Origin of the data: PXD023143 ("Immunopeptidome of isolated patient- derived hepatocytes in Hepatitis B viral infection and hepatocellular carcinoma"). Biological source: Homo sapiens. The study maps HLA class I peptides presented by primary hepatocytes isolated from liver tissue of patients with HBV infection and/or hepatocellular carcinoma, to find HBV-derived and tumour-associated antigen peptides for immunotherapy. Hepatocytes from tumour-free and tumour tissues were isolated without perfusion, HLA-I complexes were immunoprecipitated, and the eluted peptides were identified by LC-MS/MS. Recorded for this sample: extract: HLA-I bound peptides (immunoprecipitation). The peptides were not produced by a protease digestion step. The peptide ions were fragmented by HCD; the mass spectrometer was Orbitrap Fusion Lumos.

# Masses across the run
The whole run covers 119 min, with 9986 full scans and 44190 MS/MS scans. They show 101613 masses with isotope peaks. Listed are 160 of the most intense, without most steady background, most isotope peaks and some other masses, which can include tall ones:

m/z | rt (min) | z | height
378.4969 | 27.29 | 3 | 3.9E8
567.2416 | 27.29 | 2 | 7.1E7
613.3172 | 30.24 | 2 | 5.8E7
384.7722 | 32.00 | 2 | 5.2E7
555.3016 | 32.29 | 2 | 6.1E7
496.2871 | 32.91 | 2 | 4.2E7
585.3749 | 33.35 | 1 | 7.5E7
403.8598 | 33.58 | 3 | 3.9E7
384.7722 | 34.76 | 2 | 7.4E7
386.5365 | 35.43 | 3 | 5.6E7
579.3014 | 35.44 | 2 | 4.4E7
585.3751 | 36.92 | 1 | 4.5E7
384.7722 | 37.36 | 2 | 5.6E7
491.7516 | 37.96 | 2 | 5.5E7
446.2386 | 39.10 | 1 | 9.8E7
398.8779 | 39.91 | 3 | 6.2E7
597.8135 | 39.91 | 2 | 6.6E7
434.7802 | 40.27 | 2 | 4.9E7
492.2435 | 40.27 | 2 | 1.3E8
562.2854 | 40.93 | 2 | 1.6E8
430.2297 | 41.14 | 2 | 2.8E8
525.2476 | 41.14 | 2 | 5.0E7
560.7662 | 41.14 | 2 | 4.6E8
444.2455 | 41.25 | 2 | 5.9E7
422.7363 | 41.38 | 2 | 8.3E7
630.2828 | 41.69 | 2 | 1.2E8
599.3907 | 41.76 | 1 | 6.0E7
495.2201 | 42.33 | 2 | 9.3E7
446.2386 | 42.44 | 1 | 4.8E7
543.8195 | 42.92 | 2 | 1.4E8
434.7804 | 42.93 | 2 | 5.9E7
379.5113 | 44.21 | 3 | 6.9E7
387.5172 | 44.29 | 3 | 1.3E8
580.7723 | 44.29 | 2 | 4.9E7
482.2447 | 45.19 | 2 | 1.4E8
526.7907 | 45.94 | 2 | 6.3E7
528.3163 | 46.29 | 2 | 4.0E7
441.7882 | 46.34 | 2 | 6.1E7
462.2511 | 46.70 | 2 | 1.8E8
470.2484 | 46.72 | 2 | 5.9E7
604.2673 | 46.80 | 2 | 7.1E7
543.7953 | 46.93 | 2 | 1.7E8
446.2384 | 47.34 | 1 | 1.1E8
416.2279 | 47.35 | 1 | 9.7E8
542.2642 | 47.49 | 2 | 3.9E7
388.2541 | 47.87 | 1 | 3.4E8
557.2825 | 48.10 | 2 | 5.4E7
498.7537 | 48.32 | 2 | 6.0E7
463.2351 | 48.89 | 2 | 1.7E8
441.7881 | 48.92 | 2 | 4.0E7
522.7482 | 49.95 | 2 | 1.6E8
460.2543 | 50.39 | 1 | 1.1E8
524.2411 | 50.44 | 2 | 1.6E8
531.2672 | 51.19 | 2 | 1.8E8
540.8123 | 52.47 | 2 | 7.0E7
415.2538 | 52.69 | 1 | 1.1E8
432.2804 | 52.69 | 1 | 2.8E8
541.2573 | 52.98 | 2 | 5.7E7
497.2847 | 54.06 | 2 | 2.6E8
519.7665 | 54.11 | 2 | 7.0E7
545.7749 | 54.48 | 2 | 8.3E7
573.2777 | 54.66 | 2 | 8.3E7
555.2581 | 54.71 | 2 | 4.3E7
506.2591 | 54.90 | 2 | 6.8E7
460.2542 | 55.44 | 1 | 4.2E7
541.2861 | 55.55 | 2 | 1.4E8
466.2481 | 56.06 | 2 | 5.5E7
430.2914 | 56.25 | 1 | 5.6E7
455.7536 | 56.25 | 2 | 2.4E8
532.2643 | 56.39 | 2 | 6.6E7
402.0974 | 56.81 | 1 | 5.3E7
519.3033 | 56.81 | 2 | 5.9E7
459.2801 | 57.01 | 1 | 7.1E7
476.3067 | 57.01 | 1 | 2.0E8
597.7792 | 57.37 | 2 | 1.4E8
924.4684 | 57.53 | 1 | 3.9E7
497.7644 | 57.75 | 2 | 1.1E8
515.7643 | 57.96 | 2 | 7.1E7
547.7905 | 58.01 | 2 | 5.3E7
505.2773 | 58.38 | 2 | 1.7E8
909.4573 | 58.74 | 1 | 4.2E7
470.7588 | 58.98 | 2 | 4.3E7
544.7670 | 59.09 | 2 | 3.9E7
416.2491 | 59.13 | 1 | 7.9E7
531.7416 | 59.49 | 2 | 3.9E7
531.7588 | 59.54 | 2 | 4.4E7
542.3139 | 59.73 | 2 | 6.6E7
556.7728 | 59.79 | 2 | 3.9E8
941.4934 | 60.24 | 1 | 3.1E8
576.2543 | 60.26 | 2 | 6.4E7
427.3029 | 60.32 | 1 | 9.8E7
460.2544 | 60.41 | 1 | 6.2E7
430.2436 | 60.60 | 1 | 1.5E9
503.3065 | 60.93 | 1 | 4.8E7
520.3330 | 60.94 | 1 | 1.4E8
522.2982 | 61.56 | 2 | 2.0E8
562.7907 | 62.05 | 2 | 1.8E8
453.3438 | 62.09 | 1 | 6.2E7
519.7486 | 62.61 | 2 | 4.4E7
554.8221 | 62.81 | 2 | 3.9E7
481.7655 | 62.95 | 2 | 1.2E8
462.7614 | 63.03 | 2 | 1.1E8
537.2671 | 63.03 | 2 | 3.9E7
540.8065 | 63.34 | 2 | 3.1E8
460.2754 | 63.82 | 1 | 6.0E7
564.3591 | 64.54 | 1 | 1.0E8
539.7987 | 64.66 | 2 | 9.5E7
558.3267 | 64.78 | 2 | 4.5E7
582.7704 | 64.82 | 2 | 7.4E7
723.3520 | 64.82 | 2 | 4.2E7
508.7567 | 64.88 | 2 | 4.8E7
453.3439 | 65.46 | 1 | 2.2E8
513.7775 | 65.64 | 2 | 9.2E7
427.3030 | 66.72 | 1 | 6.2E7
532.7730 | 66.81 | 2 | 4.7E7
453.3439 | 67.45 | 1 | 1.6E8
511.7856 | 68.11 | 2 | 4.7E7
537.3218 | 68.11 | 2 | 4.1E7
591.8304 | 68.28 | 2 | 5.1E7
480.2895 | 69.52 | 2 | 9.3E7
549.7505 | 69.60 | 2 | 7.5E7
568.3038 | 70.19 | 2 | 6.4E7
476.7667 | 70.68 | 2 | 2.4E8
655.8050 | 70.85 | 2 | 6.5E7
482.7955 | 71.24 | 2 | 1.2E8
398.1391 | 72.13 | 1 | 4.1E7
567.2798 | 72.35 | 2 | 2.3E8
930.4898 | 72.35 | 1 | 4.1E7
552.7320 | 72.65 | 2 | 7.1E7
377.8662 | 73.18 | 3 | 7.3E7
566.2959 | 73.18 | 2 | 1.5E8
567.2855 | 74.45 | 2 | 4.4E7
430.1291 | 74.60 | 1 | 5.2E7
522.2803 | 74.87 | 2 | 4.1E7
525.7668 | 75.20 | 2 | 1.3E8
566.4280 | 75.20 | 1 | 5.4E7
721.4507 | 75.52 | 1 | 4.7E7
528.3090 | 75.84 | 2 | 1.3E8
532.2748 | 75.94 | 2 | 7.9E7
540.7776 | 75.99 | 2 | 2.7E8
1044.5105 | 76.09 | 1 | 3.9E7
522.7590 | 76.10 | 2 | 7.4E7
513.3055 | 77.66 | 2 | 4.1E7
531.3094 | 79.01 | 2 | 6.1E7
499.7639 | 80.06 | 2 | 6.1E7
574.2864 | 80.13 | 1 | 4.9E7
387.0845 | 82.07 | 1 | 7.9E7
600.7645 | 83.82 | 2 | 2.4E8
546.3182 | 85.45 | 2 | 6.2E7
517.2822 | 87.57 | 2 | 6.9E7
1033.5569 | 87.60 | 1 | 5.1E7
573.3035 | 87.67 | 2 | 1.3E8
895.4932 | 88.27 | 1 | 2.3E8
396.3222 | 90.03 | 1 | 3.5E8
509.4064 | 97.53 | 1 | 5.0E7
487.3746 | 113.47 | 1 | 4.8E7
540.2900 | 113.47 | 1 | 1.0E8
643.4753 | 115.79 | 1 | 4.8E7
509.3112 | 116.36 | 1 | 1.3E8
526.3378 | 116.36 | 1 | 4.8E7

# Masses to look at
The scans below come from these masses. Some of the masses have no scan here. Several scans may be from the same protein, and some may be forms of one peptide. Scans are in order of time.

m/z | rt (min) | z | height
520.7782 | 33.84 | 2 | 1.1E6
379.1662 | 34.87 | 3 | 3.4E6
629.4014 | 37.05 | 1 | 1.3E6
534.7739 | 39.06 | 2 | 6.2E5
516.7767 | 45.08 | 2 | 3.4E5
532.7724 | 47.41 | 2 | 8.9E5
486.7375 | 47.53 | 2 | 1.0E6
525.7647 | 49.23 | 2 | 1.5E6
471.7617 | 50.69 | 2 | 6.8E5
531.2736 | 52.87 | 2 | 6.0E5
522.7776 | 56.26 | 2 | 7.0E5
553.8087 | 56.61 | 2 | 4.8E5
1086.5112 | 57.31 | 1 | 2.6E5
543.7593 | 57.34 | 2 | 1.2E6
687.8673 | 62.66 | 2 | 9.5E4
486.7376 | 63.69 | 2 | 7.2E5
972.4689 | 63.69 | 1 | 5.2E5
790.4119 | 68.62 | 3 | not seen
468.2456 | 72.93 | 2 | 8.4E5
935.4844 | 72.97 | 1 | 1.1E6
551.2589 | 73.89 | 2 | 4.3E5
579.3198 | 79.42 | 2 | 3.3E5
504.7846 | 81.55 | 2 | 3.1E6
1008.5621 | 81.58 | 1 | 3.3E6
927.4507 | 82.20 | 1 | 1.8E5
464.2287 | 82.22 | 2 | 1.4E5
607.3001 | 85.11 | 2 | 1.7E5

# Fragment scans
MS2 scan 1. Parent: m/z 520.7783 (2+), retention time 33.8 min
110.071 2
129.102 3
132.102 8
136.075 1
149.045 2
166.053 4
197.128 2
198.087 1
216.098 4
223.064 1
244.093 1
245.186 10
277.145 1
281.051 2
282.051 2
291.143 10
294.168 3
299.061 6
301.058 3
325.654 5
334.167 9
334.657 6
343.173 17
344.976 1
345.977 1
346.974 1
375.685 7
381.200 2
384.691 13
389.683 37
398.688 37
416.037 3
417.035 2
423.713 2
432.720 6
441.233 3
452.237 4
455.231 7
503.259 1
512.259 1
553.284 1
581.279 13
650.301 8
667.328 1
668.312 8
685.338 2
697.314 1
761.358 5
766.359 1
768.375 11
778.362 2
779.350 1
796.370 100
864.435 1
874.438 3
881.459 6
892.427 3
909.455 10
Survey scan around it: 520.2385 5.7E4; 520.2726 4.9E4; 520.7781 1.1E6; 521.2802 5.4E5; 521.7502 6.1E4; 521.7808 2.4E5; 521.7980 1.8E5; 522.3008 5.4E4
Rank 1: RHSAESQIL, high
From: Nicotinamide N-methyltransferase (NNMT, P40261)
Peak identities:
  132.102 y1
  245.186 y2
  294.168 b2
  381.200 b3
  452.237 b4
  581.279 b5
  291.143 b5^2
  668.312 b6
  334.657 b6^2
  796.370 b7
  398.688 b7^2
  909.455 b8
  455.231 b8^2
  650.301 b6-H2O
  325.654 b6-H2O^2
  778.362 b7-H2O
  779.350 b7-NH3
  389.683 b7-H2O^2
  892.427 b8-NH3
  553.284 a5
  768.375 a7
  881.459 a8
  198.087 internal SQ-H2O
  216.098 internal SQ
  110.071 imm. H

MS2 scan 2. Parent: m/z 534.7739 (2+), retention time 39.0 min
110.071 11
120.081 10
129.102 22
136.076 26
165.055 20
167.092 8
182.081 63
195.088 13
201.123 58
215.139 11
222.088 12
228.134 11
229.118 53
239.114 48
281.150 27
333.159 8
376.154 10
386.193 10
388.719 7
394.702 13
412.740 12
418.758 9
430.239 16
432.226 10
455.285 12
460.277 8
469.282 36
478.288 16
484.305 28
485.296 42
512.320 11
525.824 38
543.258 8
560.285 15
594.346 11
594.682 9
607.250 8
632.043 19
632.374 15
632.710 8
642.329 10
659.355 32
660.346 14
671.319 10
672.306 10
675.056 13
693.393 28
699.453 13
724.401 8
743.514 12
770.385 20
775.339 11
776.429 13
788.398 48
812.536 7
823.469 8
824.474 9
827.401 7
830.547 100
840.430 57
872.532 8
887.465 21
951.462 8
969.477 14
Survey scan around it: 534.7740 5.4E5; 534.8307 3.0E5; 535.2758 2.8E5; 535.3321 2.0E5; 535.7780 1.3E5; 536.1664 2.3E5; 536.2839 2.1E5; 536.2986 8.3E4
Rank 1: VEM[+15.9949]GKVQVY, high
From: Phosphoribosyl pyrophosphate synthase-associated protein 2 (PRPSAP2, O60256)
Peak identities:
  182.081 y1
  281.150 y2
  693.393 y6
  840.430 y7
  969.477 y8
  229.118 b2
  376.154 b3
  788.398 b7
  394.702 b7^2
  887.465 b8
  776.429 y7-CH4SO
  951.462 y8-H2O
  543.258 b5-H2O
  642.329 b6-H2O
  724.401 b7-CH4SO
  770.385 b7-H2O
  386.193 b7-NH3^2
  823.469 b8-CH4SO
  201.123 a2
  333.159 internal M[+15.9949]GK
  432.226 internal M[+15.9949]GKV
  136.076 imm. Y

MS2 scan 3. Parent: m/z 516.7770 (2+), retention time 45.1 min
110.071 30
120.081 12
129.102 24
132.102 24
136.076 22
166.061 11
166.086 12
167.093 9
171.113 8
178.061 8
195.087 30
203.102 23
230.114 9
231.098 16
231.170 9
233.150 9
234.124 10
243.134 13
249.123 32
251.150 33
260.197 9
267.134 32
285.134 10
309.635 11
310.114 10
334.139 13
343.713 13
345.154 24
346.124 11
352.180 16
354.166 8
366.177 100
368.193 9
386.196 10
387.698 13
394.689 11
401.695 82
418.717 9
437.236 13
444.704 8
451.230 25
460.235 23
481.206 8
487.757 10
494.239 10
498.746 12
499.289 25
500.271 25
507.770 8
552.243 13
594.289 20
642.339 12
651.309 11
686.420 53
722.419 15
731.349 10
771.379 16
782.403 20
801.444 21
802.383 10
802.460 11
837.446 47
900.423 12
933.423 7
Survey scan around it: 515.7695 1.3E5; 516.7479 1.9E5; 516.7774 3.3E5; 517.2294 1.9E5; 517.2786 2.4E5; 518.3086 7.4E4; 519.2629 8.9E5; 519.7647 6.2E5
Rank 1: LHDEVHAVL, high
From: Protein rogdi homolog (ROGDI, Q9GZN7)
Peak identities:
  132.102 y1
  231.170 y2
  782.403 y7
  460.235 y8^2
  251.150 b2
  366.177 b3
  594.289 b5
  731.349 b6
  802.383 b7
  401.695 b7^2
  451.230 b8^2
  507.770 parent-H2O^2
  481.206 internal HDEV
  110.071 imm. H

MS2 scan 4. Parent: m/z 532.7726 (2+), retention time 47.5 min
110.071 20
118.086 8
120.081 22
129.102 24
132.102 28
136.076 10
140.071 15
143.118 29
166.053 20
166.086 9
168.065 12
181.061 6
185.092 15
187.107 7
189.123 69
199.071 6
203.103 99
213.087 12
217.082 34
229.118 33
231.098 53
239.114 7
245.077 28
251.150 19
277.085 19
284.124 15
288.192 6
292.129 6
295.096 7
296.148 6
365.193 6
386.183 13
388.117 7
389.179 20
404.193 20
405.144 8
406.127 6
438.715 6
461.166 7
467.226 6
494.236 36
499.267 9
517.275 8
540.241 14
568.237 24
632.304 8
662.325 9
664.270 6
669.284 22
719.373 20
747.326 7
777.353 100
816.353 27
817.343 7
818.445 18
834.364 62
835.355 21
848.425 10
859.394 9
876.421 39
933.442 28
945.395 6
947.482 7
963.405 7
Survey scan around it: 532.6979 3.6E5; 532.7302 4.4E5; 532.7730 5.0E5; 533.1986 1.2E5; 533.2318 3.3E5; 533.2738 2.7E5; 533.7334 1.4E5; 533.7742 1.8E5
Rank 1: IHNEPADVGL, high
From: Glucose-6-phosphate exchanger SLC37A4 (SLC37A4, O43826)
Peak identities:
  132.102 y1
  189.123 y2
  288.192 y3
  251.150 b2
  365.193 b3
  494.236 b4
  296.148 b5^2
  662.325 b6
  777.353 b7
  389.179 b7^2
  876.421 b8
  438.715 b8^2
  933.442 b9
  467.226 b9^2
  859.394 b8-NH3
  848.425 a8
  284.124 internal PAD
  110.071 imm. H
Probable second peptide in the scan: TESDDLHTF, charge 2, m/z 532.73; its peaks: y1 166.086, b2 231.098, y3 404.193, y4 517.275, y5 632.304, y6 747.326, y7 834.364, y8 963.405

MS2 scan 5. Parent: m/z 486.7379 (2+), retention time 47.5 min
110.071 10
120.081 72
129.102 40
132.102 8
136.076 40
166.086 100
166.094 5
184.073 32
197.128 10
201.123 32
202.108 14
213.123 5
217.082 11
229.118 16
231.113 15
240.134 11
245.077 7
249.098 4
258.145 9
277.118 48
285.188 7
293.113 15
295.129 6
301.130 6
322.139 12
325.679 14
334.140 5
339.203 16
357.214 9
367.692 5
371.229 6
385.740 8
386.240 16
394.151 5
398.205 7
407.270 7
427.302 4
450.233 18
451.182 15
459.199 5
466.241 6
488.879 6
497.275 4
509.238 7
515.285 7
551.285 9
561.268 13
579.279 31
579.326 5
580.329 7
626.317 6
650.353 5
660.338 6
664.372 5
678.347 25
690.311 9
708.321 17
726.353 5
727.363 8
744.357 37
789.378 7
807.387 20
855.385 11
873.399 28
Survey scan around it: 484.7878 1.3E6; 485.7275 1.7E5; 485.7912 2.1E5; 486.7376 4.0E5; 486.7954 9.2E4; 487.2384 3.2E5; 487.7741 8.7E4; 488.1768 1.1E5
Rank 1: VEKSAYEF, high
From: Leukotriene A-4 hydrolase (LTA4H, P09960)
Peak identities:
  166.086 y1
  295.129 y2
  744.357 y6
  873.399 y7
  229.118 b2
  357.214 b3
  515.285 b5
  258.145 b5^2
  678.347 b6
  807.387 b7
  277.118 y2-H2O
  726.353 y6-H2O
  855.385 y7-H2O
  339.203 b3-H2O
  497.275 b5-H2O
  660.338 b6-H2O
  789.378 b7-H2O
  201.123 a2
  650.353 a6
  293.113 internal YE
  322.139 internal SAY
  450.233 internal KSAY
  451.182 internal SAYE
  120.081 imm. F
  136.076 imm. Y

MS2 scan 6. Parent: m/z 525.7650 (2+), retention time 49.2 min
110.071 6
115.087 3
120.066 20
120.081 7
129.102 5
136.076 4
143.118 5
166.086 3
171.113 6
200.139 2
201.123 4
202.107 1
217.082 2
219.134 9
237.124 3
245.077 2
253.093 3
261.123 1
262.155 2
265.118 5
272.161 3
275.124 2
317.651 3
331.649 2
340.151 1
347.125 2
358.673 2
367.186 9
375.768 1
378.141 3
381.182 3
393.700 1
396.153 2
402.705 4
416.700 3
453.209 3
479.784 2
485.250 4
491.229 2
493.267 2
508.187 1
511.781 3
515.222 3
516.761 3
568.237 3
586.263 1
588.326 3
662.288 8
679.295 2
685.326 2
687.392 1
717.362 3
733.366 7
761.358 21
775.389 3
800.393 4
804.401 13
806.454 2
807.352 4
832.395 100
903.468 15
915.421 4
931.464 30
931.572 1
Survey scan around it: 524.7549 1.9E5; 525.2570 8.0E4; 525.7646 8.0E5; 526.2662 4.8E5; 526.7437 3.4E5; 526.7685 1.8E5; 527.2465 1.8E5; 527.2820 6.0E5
Rank 1: DENRFVAVT, high
From: Dihydropyrimidinase (DPYS, Q14117) (or a close relative)
Peak identities:
  120.066 y1
  219.134 y2
  806.454 y7
  245.077 b2
  515.222 b4
  662.288 b5
  331.649 b5^2
  761.358 b6
  381.182 b6^2
  832.395 b7
  416.700 b7^2
  931.464 b8
  201.123 y2-H2O
  272.161 y3-H2O
  217.082 a2
  733.366 a6
  804.401 a7
  903.468 a8
  516.761 parent-H2O^2
  143.118 internal VA-CO
  171.113 internal VA
  120.081 imm. F
Probable second peptide in the scan: HDSIDYRF, charge 2, m/z 526.74; its peaks: y1 166.086, b2 253.093, b4 453.209, y3 485.250, b5 568.237, y6 800.393, y7 915.421

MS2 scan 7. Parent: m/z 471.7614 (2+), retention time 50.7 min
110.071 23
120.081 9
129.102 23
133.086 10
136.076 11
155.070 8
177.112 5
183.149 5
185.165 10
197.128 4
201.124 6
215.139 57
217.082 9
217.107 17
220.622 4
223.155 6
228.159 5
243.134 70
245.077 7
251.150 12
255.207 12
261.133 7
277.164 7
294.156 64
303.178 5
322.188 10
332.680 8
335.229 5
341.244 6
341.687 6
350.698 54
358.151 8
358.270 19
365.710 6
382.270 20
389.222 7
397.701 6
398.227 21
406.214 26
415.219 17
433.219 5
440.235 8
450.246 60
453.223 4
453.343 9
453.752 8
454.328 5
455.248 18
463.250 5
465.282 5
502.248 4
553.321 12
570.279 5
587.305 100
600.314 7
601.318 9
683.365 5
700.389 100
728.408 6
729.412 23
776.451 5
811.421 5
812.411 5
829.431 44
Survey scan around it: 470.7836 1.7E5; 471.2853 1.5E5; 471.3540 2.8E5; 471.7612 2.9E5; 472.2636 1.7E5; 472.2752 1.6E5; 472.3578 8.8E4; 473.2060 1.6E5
Rank 1: none found

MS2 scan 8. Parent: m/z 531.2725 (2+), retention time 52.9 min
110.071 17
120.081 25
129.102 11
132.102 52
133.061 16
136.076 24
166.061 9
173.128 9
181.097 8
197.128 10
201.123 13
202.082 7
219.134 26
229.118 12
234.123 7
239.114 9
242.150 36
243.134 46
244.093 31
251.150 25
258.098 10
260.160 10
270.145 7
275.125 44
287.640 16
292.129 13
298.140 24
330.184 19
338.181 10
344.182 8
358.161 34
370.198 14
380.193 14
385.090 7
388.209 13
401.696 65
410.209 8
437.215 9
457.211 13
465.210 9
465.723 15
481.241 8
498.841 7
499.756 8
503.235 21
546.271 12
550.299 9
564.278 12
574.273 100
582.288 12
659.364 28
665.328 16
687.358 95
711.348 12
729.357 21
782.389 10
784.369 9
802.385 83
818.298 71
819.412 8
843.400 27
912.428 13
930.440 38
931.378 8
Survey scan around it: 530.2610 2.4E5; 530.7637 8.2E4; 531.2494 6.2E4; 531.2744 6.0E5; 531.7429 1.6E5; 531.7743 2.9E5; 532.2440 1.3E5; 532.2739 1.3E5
Rank 1: HHLDALDQL, high
From: ADP-ribosylation factor-binding protein GGA3 (GGA3, Q9NZ52)
Peak identities:
  132.102 y1
  260.160 y2
  275.125 b2
  388.209 b3
  503.235 b4
  574.273 b5
  287.640 b5^2
  687.358 b6
  344.182 b6^2
  802.385 b7
  401.696 b7^2
  930.440 b8
  465.723 b8^2
  242.150 y2-H2O
  243.134 y2-NH3
  358.161 y3-NH3
  370.198 b3-H2O
  784.369 b7-H2O
  912.428 b8-H2O
  457.211 b8-NH3^2
  659.364 a6
  201.123 internal LD-CO
  229.118 internal LD
  244.093 internal DQ
  251.150 internal HL
  437.215 internal HLDA
  110.071 imm. H

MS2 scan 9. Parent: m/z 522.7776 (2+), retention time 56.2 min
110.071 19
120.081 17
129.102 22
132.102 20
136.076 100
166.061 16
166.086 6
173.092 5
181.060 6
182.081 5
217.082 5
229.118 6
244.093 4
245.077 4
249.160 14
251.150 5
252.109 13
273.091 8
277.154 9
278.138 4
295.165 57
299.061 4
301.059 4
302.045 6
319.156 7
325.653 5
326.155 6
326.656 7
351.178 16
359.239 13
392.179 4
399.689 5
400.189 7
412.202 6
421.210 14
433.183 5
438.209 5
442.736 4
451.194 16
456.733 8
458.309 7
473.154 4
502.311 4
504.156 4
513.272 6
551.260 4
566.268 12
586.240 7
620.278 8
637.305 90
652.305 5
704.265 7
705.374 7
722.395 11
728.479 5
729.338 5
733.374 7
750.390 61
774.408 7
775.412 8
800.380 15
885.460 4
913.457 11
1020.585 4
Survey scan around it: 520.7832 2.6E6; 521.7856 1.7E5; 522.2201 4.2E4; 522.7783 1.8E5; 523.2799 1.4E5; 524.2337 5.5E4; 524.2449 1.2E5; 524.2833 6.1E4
Rank 1: NHVSQAIYL, high
From: Protein rogdi homolog (ROGDI, Q9GZN7)
Peak identities:
  132.102 y1
  295.165 y2
  252.109 b2
  351.178 b3
  438.209 b4
  566.268 b5
  637.305 b6
  319.156 b6^2
  750.390 b7
  913.457 b8
  277.154 y2-H2O
  620.278 b6-NH3
  722.395 a7
  885.460 a8
  110.071 imm. H
  136.076 imm. Y

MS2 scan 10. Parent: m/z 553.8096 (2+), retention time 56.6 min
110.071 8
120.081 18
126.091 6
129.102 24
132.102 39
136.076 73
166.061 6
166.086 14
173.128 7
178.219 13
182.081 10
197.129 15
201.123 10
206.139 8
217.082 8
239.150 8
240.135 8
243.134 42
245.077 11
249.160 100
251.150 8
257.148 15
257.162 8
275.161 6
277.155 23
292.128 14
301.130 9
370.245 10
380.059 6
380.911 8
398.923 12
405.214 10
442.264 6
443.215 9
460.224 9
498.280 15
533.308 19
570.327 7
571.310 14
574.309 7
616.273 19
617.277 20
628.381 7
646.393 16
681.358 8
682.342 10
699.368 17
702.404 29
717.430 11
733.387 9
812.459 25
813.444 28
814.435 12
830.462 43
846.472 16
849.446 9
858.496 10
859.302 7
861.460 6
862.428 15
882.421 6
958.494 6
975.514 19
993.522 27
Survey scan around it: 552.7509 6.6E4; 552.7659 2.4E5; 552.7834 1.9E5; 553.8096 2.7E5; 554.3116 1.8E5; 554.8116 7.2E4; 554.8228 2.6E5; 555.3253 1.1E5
Rank 1: LYQKIAEEI, high
From: Engulfment and cell motility protein 2 (ELMO2, Q96JJ3)
Peak identities:
  132.102 y1
  574.309 y5
  702.404 y6
  830.462 y7
  993.522 y8
  277.155 b2
  405.214 b3
  533.308 b4
  646.393 b5
  717.430 b6
  846.472 b7
  975.514 b8
  243.134 y2-H2O
  443.215 y4-H2O
  812.459 y7-H2O
  628.381 b5-H2O
  958.494 b8-NH3
  249.160 a2
  257.162 internal QK
  292.128 internal YQ
  370.245 internal QKI
  442.264 internal KIAE
  136.076 imm. Y

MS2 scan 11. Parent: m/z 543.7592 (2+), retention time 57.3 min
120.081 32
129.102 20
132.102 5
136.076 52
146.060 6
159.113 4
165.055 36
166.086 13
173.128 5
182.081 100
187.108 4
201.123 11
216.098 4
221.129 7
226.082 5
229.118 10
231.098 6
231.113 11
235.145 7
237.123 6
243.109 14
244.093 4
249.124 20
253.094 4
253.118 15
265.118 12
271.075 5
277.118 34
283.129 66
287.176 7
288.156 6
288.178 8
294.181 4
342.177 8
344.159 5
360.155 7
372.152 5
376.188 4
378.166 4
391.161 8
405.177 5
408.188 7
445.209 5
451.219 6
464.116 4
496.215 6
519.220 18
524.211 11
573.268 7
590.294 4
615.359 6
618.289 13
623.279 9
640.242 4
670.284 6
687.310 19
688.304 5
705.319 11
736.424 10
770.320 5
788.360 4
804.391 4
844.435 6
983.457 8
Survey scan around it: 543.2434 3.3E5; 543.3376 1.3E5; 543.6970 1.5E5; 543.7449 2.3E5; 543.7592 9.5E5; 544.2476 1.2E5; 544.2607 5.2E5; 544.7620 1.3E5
Rank 1: FENQVSVTY, high
From: C3 and PZP-like alpha-2-macroglobulin domain-containing protein 8 (CPAMD8, Q8IZJ3)
Peak identities:
  182.081 y1
  283.129 y2
  277.118 b2
  391.161 b3
  519.220 b4
  618.289 b5
  705.319 b6
  804.391 b7
  265.118 y2-H2O
  451.219 y4-H2O
  687.310 b6-H2O
  249.124 a2
  590.294 a5
  159.113 internal VS-CO
  173.128 internal VT-CO
  187.108 internal VS
  201.123 internal VT
  216.098 internal EN-CO
  226.082 internal EN-H2O
  243.109 internal NQ
  244.093 internal EN
  288.156 internal SVT
  342.177 internal NQV
  372.152 internal ENQ
  120.081 imm. F
  136.076 imm. Y

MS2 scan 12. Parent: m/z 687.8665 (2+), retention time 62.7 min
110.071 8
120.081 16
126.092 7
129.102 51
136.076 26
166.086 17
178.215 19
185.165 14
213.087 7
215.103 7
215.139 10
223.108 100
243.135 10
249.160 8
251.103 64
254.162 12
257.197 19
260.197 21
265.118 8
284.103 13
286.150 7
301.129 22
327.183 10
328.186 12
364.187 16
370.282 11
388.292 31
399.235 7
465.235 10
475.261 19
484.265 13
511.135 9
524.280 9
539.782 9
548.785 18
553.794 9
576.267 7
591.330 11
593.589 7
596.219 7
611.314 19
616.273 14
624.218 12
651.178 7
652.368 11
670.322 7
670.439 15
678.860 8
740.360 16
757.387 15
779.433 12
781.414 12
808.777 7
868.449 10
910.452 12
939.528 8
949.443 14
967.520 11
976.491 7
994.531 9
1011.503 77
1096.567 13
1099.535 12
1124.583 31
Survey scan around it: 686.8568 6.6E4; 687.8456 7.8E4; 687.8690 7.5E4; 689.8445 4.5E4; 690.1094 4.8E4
Rank 1: ERLPDEKVELF, fairly high
From: Pericentriolar material 1 protein (PCM1, Q15154)
Peak identities:
  166.086 y1
  976.491 y8
  286.150 b2
  399.235 b3
  611.314 b5
  740.360 b6
  868.449 b7
  967.520 b8
  484.265 b8^2
  1096.567 b9
  548.785 b9^2
  475.261 b8-H2O^2
  539.782 b9-H2O^2
  939.528 a8
  678.860 parent-H2O^2
  120.081 imm. F

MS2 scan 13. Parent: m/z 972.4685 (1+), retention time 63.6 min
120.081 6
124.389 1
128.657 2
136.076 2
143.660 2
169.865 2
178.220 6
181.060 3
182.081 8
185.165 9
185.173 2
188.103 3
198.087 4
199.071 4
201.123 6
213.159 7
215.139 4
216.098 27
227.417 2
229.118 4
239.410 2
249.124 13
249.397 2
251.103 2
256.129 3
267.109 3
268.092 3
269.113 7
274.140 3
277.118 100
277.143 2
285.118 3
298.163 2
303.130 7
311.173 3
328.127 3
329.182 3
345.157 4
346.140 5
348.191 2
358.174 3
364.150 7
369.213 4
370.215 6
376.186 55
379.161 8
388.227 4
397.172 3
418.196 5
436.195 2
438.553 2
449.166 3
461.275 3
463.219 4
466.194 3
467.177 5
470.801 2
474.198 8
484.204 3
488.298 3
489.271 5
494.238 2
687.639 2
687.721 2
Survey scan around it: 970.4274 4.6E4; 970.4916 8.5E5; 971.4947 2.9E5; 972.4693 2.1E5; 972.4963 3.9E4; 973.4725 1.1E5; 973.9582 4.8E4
Rank 1: FEVISQSY, high
From: Nicotinamide N-methyltransferase (NNMT, P40261)
Peak identities:
  182.081 y1
  269.113 y2
  397.172 y3
  484.204 y4
  277.118 b2
  376.186 b3
  489.271 b4
  251.103 y2-H2O
  379.161 y3-H2O
  466.194 y4-H2O
  467.177 y4-NH3
  249.124 a2
  348.191 a3
  461.275 a4
  185.165 internal VI-CO
  188.103 internal SQ-CO
  198.087 internal SQ-H2O
  201.123 internal IS
  213.159 internal VI
  216.098 internal SQ
  229.118 internal EV
  285.118 internal SQS-H2O
  303.130 internal SQS
  311.173 internal ISQ-H2O
  329.182 internal ISQ
  120.081 imm. F
  136.076 imm. Y

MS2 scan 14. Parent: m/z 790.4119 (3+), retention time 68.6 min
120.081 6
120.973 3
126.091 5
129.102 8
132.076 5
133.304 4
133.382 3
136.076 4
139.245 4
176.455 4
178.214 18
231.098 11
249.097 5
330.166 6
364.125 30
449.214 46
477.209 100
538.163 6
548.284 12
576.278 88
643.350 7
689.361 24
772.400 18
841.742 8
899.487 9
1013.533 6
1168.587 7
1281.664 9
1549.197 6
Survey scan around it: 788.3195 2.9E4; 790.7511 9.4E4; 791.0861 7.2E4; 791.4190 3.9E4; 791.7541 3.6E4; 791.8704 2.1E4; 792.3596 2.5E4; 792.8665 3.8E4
Rank 1: not identified

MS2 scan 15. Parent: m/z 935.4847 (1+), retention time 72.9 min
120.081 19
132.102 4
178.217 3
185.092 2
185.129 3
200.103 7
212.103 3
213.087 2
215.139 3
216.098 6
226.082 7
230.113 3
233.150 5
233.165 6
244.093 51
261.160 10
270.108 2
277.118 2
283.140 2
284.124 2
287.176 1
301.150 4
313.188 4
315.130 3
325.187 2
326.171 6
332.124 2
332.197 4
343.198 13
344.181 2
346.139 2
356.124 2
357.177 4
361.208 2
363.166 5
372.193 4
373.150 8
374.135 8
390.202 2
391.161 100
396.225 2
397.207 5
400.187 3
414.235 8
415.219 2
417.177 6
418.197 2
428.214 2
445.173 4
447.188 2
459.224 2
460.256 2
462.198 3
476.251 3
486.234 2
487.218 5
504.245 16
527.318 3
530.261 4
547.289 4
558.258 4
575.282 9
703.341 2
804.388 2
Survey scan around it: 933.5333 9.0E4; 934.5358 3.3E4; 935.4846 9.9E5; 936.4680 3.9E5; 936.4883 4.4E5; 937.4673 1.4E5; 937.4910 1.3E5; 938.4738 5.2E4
Rank 1: NEFLAQTL, high
From: Leukotriene A-4 hydrolase (LTA4H, P09960)
Peak identities:
  132.102 y1
  233.150 y2
  361.208 y3
  244.093 b2
  391.161 b3
  504.245 b4
  575.282 b5
  703.341 b6
  804.388 b7
  215.139 y2-H2O
  343.198 y3-H2O
  414.235 y4-H2O
  415.219 y4-NH3
  527.318 y5-H2O
  486.234 b4-H2O
  487.218 b4-NH3
  558.258 b5-NH3
  216.098 a2
  363.166 a3
  476.251 a4
  547.289 a5
  185.129 internal LA
  200.103 internal AQ
  212.103 internal QT-H2O
  230.113 internal QT
  233.165 internal FL-CO
  261.160 internal FL
  277.118 internal EF
  283.140 internal AQT-H2O
  301.150 internal AQT
  313.188 internal LAQ
  332.197 internal FLA
  372.193 internal EFL-H2O
  390.202 internal EFL
  460.256 internal FLAQ
  120.081 imm. F

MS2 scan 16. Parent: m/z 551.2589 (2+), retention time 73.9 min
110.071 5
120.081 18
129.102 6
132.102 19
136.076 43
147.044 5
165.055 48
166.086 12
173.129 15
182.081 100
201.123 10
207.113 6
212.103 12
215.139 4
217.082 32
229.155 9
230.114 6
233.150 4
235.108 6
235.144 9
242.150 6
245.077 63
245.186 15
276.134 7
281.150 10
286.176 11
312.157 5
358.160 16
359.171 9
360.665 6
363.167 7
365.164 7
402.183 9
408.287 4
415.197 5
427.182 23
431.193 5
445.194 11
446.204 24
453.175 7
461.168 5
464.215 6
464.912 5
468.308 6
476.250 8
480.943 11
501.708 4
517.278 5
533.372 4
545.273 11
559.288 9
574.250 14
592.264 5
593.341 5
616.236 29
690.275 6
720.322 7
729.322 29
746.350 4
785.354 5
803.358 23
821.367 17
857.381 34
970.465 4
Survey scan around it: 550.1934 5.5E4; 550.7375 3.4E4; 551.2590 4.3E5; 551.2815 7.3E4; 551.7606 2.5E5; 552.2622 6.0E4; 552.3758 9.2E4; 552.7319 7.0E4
Rank 1: DEISFQTVY, high
From: Arf-GAP with GTPase, ANK repeat and PH domain-containing protein 3 (AGAP3, Q96P47) (or a close relative)
Peak identities:
  182.081 y1
  281.150 y2
  245.077 b2
  358.160 b3
  445.194 b4
  592.264 b5
  720.322 b6
  821.367 b7
  427.182 b4-H2O
  574.250 b5-H2O
  803.358 b7-H2O
  217.082 a2
  173.129 internal IS-CO
  201.123 internal IS
  207.113 internal SF-CO
  212.103 internal QT-H2O
  230.114 internal QT
  235.108 internal SF
  276.134 internal FQ
  363.167 internal SFQ
  464.215 internal SFQT
  476.250 internal ISFQ
  120.081 imm. F
  136.076 imm. Y
Probable second peptide in the scan: AHDEYLQLL, charge 2, m/z 551.28; its peaks: y1 132.102, y2 245.186, b4 453.175, b5 616.236, b6 729.322, b7 857.381, b8 970.465

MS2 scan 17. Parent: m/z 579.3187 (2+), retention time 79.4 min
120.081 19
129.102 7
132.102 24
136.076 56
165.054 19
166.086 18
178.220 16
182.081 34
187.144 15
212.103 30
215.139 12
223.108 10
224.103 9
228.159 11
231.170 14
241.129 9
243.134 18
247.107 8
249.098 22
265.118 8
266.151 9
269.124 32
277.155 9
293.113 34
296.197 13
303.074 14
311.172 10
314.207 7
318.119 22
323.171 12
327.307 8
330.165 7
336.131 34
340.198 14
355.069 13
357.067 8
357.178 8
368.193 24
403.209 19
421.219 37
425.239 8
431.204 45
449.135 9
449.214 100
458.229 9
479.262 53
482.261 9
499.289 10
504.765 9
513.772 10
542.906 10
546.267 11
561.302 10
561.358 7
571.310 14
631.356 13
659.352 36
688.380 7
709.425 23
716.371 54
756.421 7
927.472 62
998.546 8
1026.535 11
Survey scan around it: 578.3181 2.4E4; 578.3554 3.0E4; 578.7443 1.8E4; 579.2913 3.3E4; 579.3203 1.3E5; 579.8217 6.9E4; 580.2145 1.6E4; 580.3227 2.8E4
Rank 1: [-17.0265]-QHSIPLGPNVL, high
From: Complement C1r subcomponent-like protein (C1RL, Q9NZP8)
Peak identities:
  132.102 y1
  231.170 y2
  499.289 y5
  709.425 y7
  249.098 b2
  336.131 b3
  449.214 b4
  546.267 b5
  659.352 b6
  716.371 b7
  927.472 b9
  1026.535 b10
  513.772 b10^2
  425.239 y4-NH3
  482.261 y5-NH3
  318.119 b3-H2O
  431.204 b4-H2O
  504.765 b10-H2O^2
  421.219 a4
  631.356 a6
  688.380 a7
  998.546 a10
  212.103 internal PN
  269.124 internal GPN
  311.172 internal PNV
  368.193 internal GPNV
  479.262 internal PLGPN

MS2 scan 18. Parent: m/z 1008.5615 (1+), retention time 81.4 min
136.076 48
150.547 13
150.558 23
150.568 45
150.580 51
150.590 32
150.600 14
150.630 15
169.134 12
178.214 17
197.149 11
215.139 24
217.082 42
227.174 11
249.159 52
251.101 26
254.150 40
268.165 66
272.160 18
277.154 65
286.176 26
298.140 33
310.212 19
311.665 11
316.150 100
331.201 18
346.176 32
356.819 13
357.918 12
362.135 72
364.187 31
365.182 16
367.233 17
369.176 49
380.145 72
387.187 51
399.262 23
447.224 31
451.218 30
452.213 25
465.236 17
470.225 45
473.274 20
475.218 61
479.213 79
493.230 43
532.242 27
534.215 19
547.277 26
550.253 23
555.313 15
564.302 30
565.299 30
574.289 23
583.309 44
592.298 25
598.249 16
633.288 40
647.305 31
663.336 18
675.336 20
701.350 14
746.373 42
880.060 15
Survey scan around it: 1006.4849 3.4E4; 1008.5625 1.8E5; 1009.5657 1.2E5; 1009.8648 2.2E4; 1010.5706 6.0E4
Rank 1: IYSEVATLI, fairly high
From: Pericentriolar material 1 protein (PCM1, Q15154)
Peak identities:
  277.154 b2
  364.187 b3
  493.230 b4
  592.298 b5
  663.336 b6
  227.174 y2-H2O
  399.262 y4-H2O
  475.218 b4-H2O
  574.289 b5-H2O
  746.373 b7-H2O
  249.159 a2
  465.236 a4
  564.302 a5
  254.150 internal VAT-H2O
  268.165 internal ATL-H2O
  272.160 internal VAT
  286.176 internal ATL
  298.140 internal SEV-H2O
  316.150 internal SEV
  362.135 internal YSE-H2O
  380.145 internal YSE
  387.187 internal SEVA
  479.213 internal YSEV
  136.076 imm. Y

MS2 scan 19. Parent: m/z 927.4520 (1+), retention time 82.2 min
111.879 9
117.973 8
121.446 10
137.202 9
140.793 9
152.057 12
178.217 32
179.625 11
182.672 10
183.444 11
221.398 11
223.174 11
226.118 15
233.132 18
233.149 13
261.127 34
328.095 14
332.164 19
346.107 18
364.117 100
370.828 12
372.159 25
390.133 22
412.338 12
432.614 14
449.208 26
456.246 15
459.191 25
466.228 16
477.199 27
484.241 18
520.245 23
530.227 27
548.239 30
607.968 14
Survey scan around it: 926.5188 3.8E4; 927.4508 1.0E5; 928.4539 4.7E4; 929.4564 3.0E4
Rank 1: SEM[+15.9949]LAFTL, fairly high
From: Engulfment and cell motility protein 2 (ELMO2, Q96JJ3)
Peak identities:
  233.149 y2
  364.117 b3
  477.199 b4
  548.239 b5
  459.191 b4-H2O
  484.241 b5-CH4SO
  530.227 b5-H2O
  449.208 a4
  520.245 a5
  332.164 internal M[+15.9949]LA

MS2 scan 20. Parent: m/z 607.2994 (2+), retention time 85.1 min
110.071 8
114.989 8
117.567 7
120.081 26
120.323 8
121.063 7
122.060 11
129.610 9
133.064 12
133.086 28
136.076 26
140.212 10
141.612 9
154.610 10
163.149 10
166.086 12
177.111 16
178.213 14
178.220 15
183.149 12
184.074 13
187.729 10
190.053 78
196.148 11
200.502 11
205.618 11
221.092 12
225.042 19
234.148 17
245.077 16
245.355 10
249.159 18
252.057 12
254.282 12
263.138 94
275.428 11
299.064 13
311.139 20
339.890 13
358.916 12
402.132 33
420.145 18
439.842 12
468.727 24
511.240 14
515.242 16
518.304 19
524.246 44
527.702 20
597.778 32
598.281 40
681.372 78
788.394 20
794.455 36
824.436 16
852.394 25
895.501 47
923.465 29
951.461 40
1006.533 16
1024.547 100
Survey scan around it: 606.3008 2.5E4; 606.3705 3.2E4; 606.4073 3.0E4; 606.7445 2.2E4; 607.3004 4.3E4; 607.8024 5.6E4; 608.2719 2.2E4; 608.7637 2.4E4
Rank 1: [+42.0106]-M[+15.9949]ETLYRVPF, high
From: Oligosaccharyltransferase complex subunit OSTC (OSTC, Q9NRP0)
Peak identities:
  166.086 y1
  263.138 y2
  518.304 y4
  681.372 y5
  794.455 y6
  895.501 y7
  1024.547 y8
  190.053 b1
  420.145 b3
  852.394 b6
  951.461 b7
  1006.533 y8-H2O
  402.132 b3-H2O
  788.394 b6-CH4SO
  923.465 a7
  120.081 imm. F
  136.076 imm. Y

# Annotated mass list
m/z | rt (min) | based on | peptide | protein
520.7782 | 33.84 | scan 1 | RHSAESQIL | NNMT
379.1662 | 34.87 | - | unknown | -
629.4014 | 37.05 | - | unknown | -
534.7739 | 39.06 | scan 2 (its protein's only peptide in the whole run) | VEM[+15.9949]GKVQVY | PRPSAP2 (rests on one peptide)
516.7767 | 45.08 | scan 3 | LHDEVHAVL | ROGDI
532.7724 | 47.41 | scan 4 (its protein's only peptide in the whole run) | IHNEPADVGL | SLC37A4 (rests on one peptide)
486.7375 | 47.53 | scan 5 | VEKSAYEF | LTA4H
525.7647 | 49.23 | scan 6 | DENRFVAVT | DPYS (or a close relative)
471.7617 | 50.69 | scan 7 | unknown | -
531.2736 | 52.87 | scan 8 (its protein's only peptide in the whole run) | HHLDALDQL | GGA3 (rests on one peptide)
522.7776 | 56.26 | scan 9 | NHVSQAIYL | ROGDI
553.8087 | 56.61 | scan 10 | LYQKIAEEI | ELMO2
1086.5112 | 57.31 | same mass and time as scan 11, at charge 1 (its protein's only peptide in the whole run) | FENQVSVTY | CPAMD8 (rests on one peptide)
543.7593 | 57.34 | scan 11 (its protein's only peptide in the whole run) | FENQVSVTY | CPAMD8 (rests on one peptide)
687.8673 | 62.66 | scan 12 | ERLPDEKVELF | PCM1
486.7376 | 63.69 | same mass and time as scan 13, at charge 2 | FEVISQSY | NNMT
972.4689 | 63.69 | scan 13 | FEVISQSY | NNMT
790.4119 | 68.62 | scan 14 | unknown | -
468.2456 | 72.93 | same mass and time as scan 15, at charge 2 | NEFLAQTL | LTA4H
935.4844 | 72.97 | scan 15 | NEFLAQTL | LTA4H
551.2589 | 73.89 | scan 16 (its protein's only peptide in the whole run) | DEISFQTVY | AGAP3 (or a close relative) (rests on one peptide)
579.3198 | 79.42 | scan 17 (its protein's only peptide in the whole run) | [-17.0265]-QHSIPLGPNVL | C1RL (rests on one peptide)
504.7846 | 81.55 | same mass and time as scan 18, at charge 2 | IYSEVATLI | PCM1
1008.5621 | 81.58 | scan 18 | IYSEVATLI | PCM1
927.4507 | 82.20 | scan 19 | SEM[+15.9949]LAFTL | ELMO2
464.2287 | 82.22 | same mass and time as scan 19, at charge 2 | SEM[+15.9949]LAFTL | ELMO2
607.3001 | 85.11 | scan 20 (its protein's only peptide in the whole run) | [+42.0106]-M[+15.9949]ETLYRVPF | OSTC (rests on one peptide)

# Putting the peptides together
- Scans 1 and 13: 2 peptides of Nicotinamide N-methyltransferase (NNMT, P40261). These scans cover residues 30-38 and 235-242 of its 264 residues.
- Scans 3 and 9: 2 peptides of Protein rogdi homolog (ROGDI, Q9GZN7). These scans cover residues 23-31 and 118-126 of its 287 residues.
- Scans 5 and 15: 2 peptides of Leukotriene A-4 hydrolase (LTA4H, P09960). These scans cover residues 228-235 and 501-508 of its 611 residues.
- Scans 10 and 19: 2 peptides of Engulfment and cell motility protein 2 (ELMO2, Q96JJ3). These scans cover residues 144-151 and 207-215 of its 720 residues.
- Scans 12 and 18: 2 peptides of Pericentriolar material 1 protein (PCM1, Q15154). These scans cover residues 387-397 and 1385-1393 of its 2024 residues.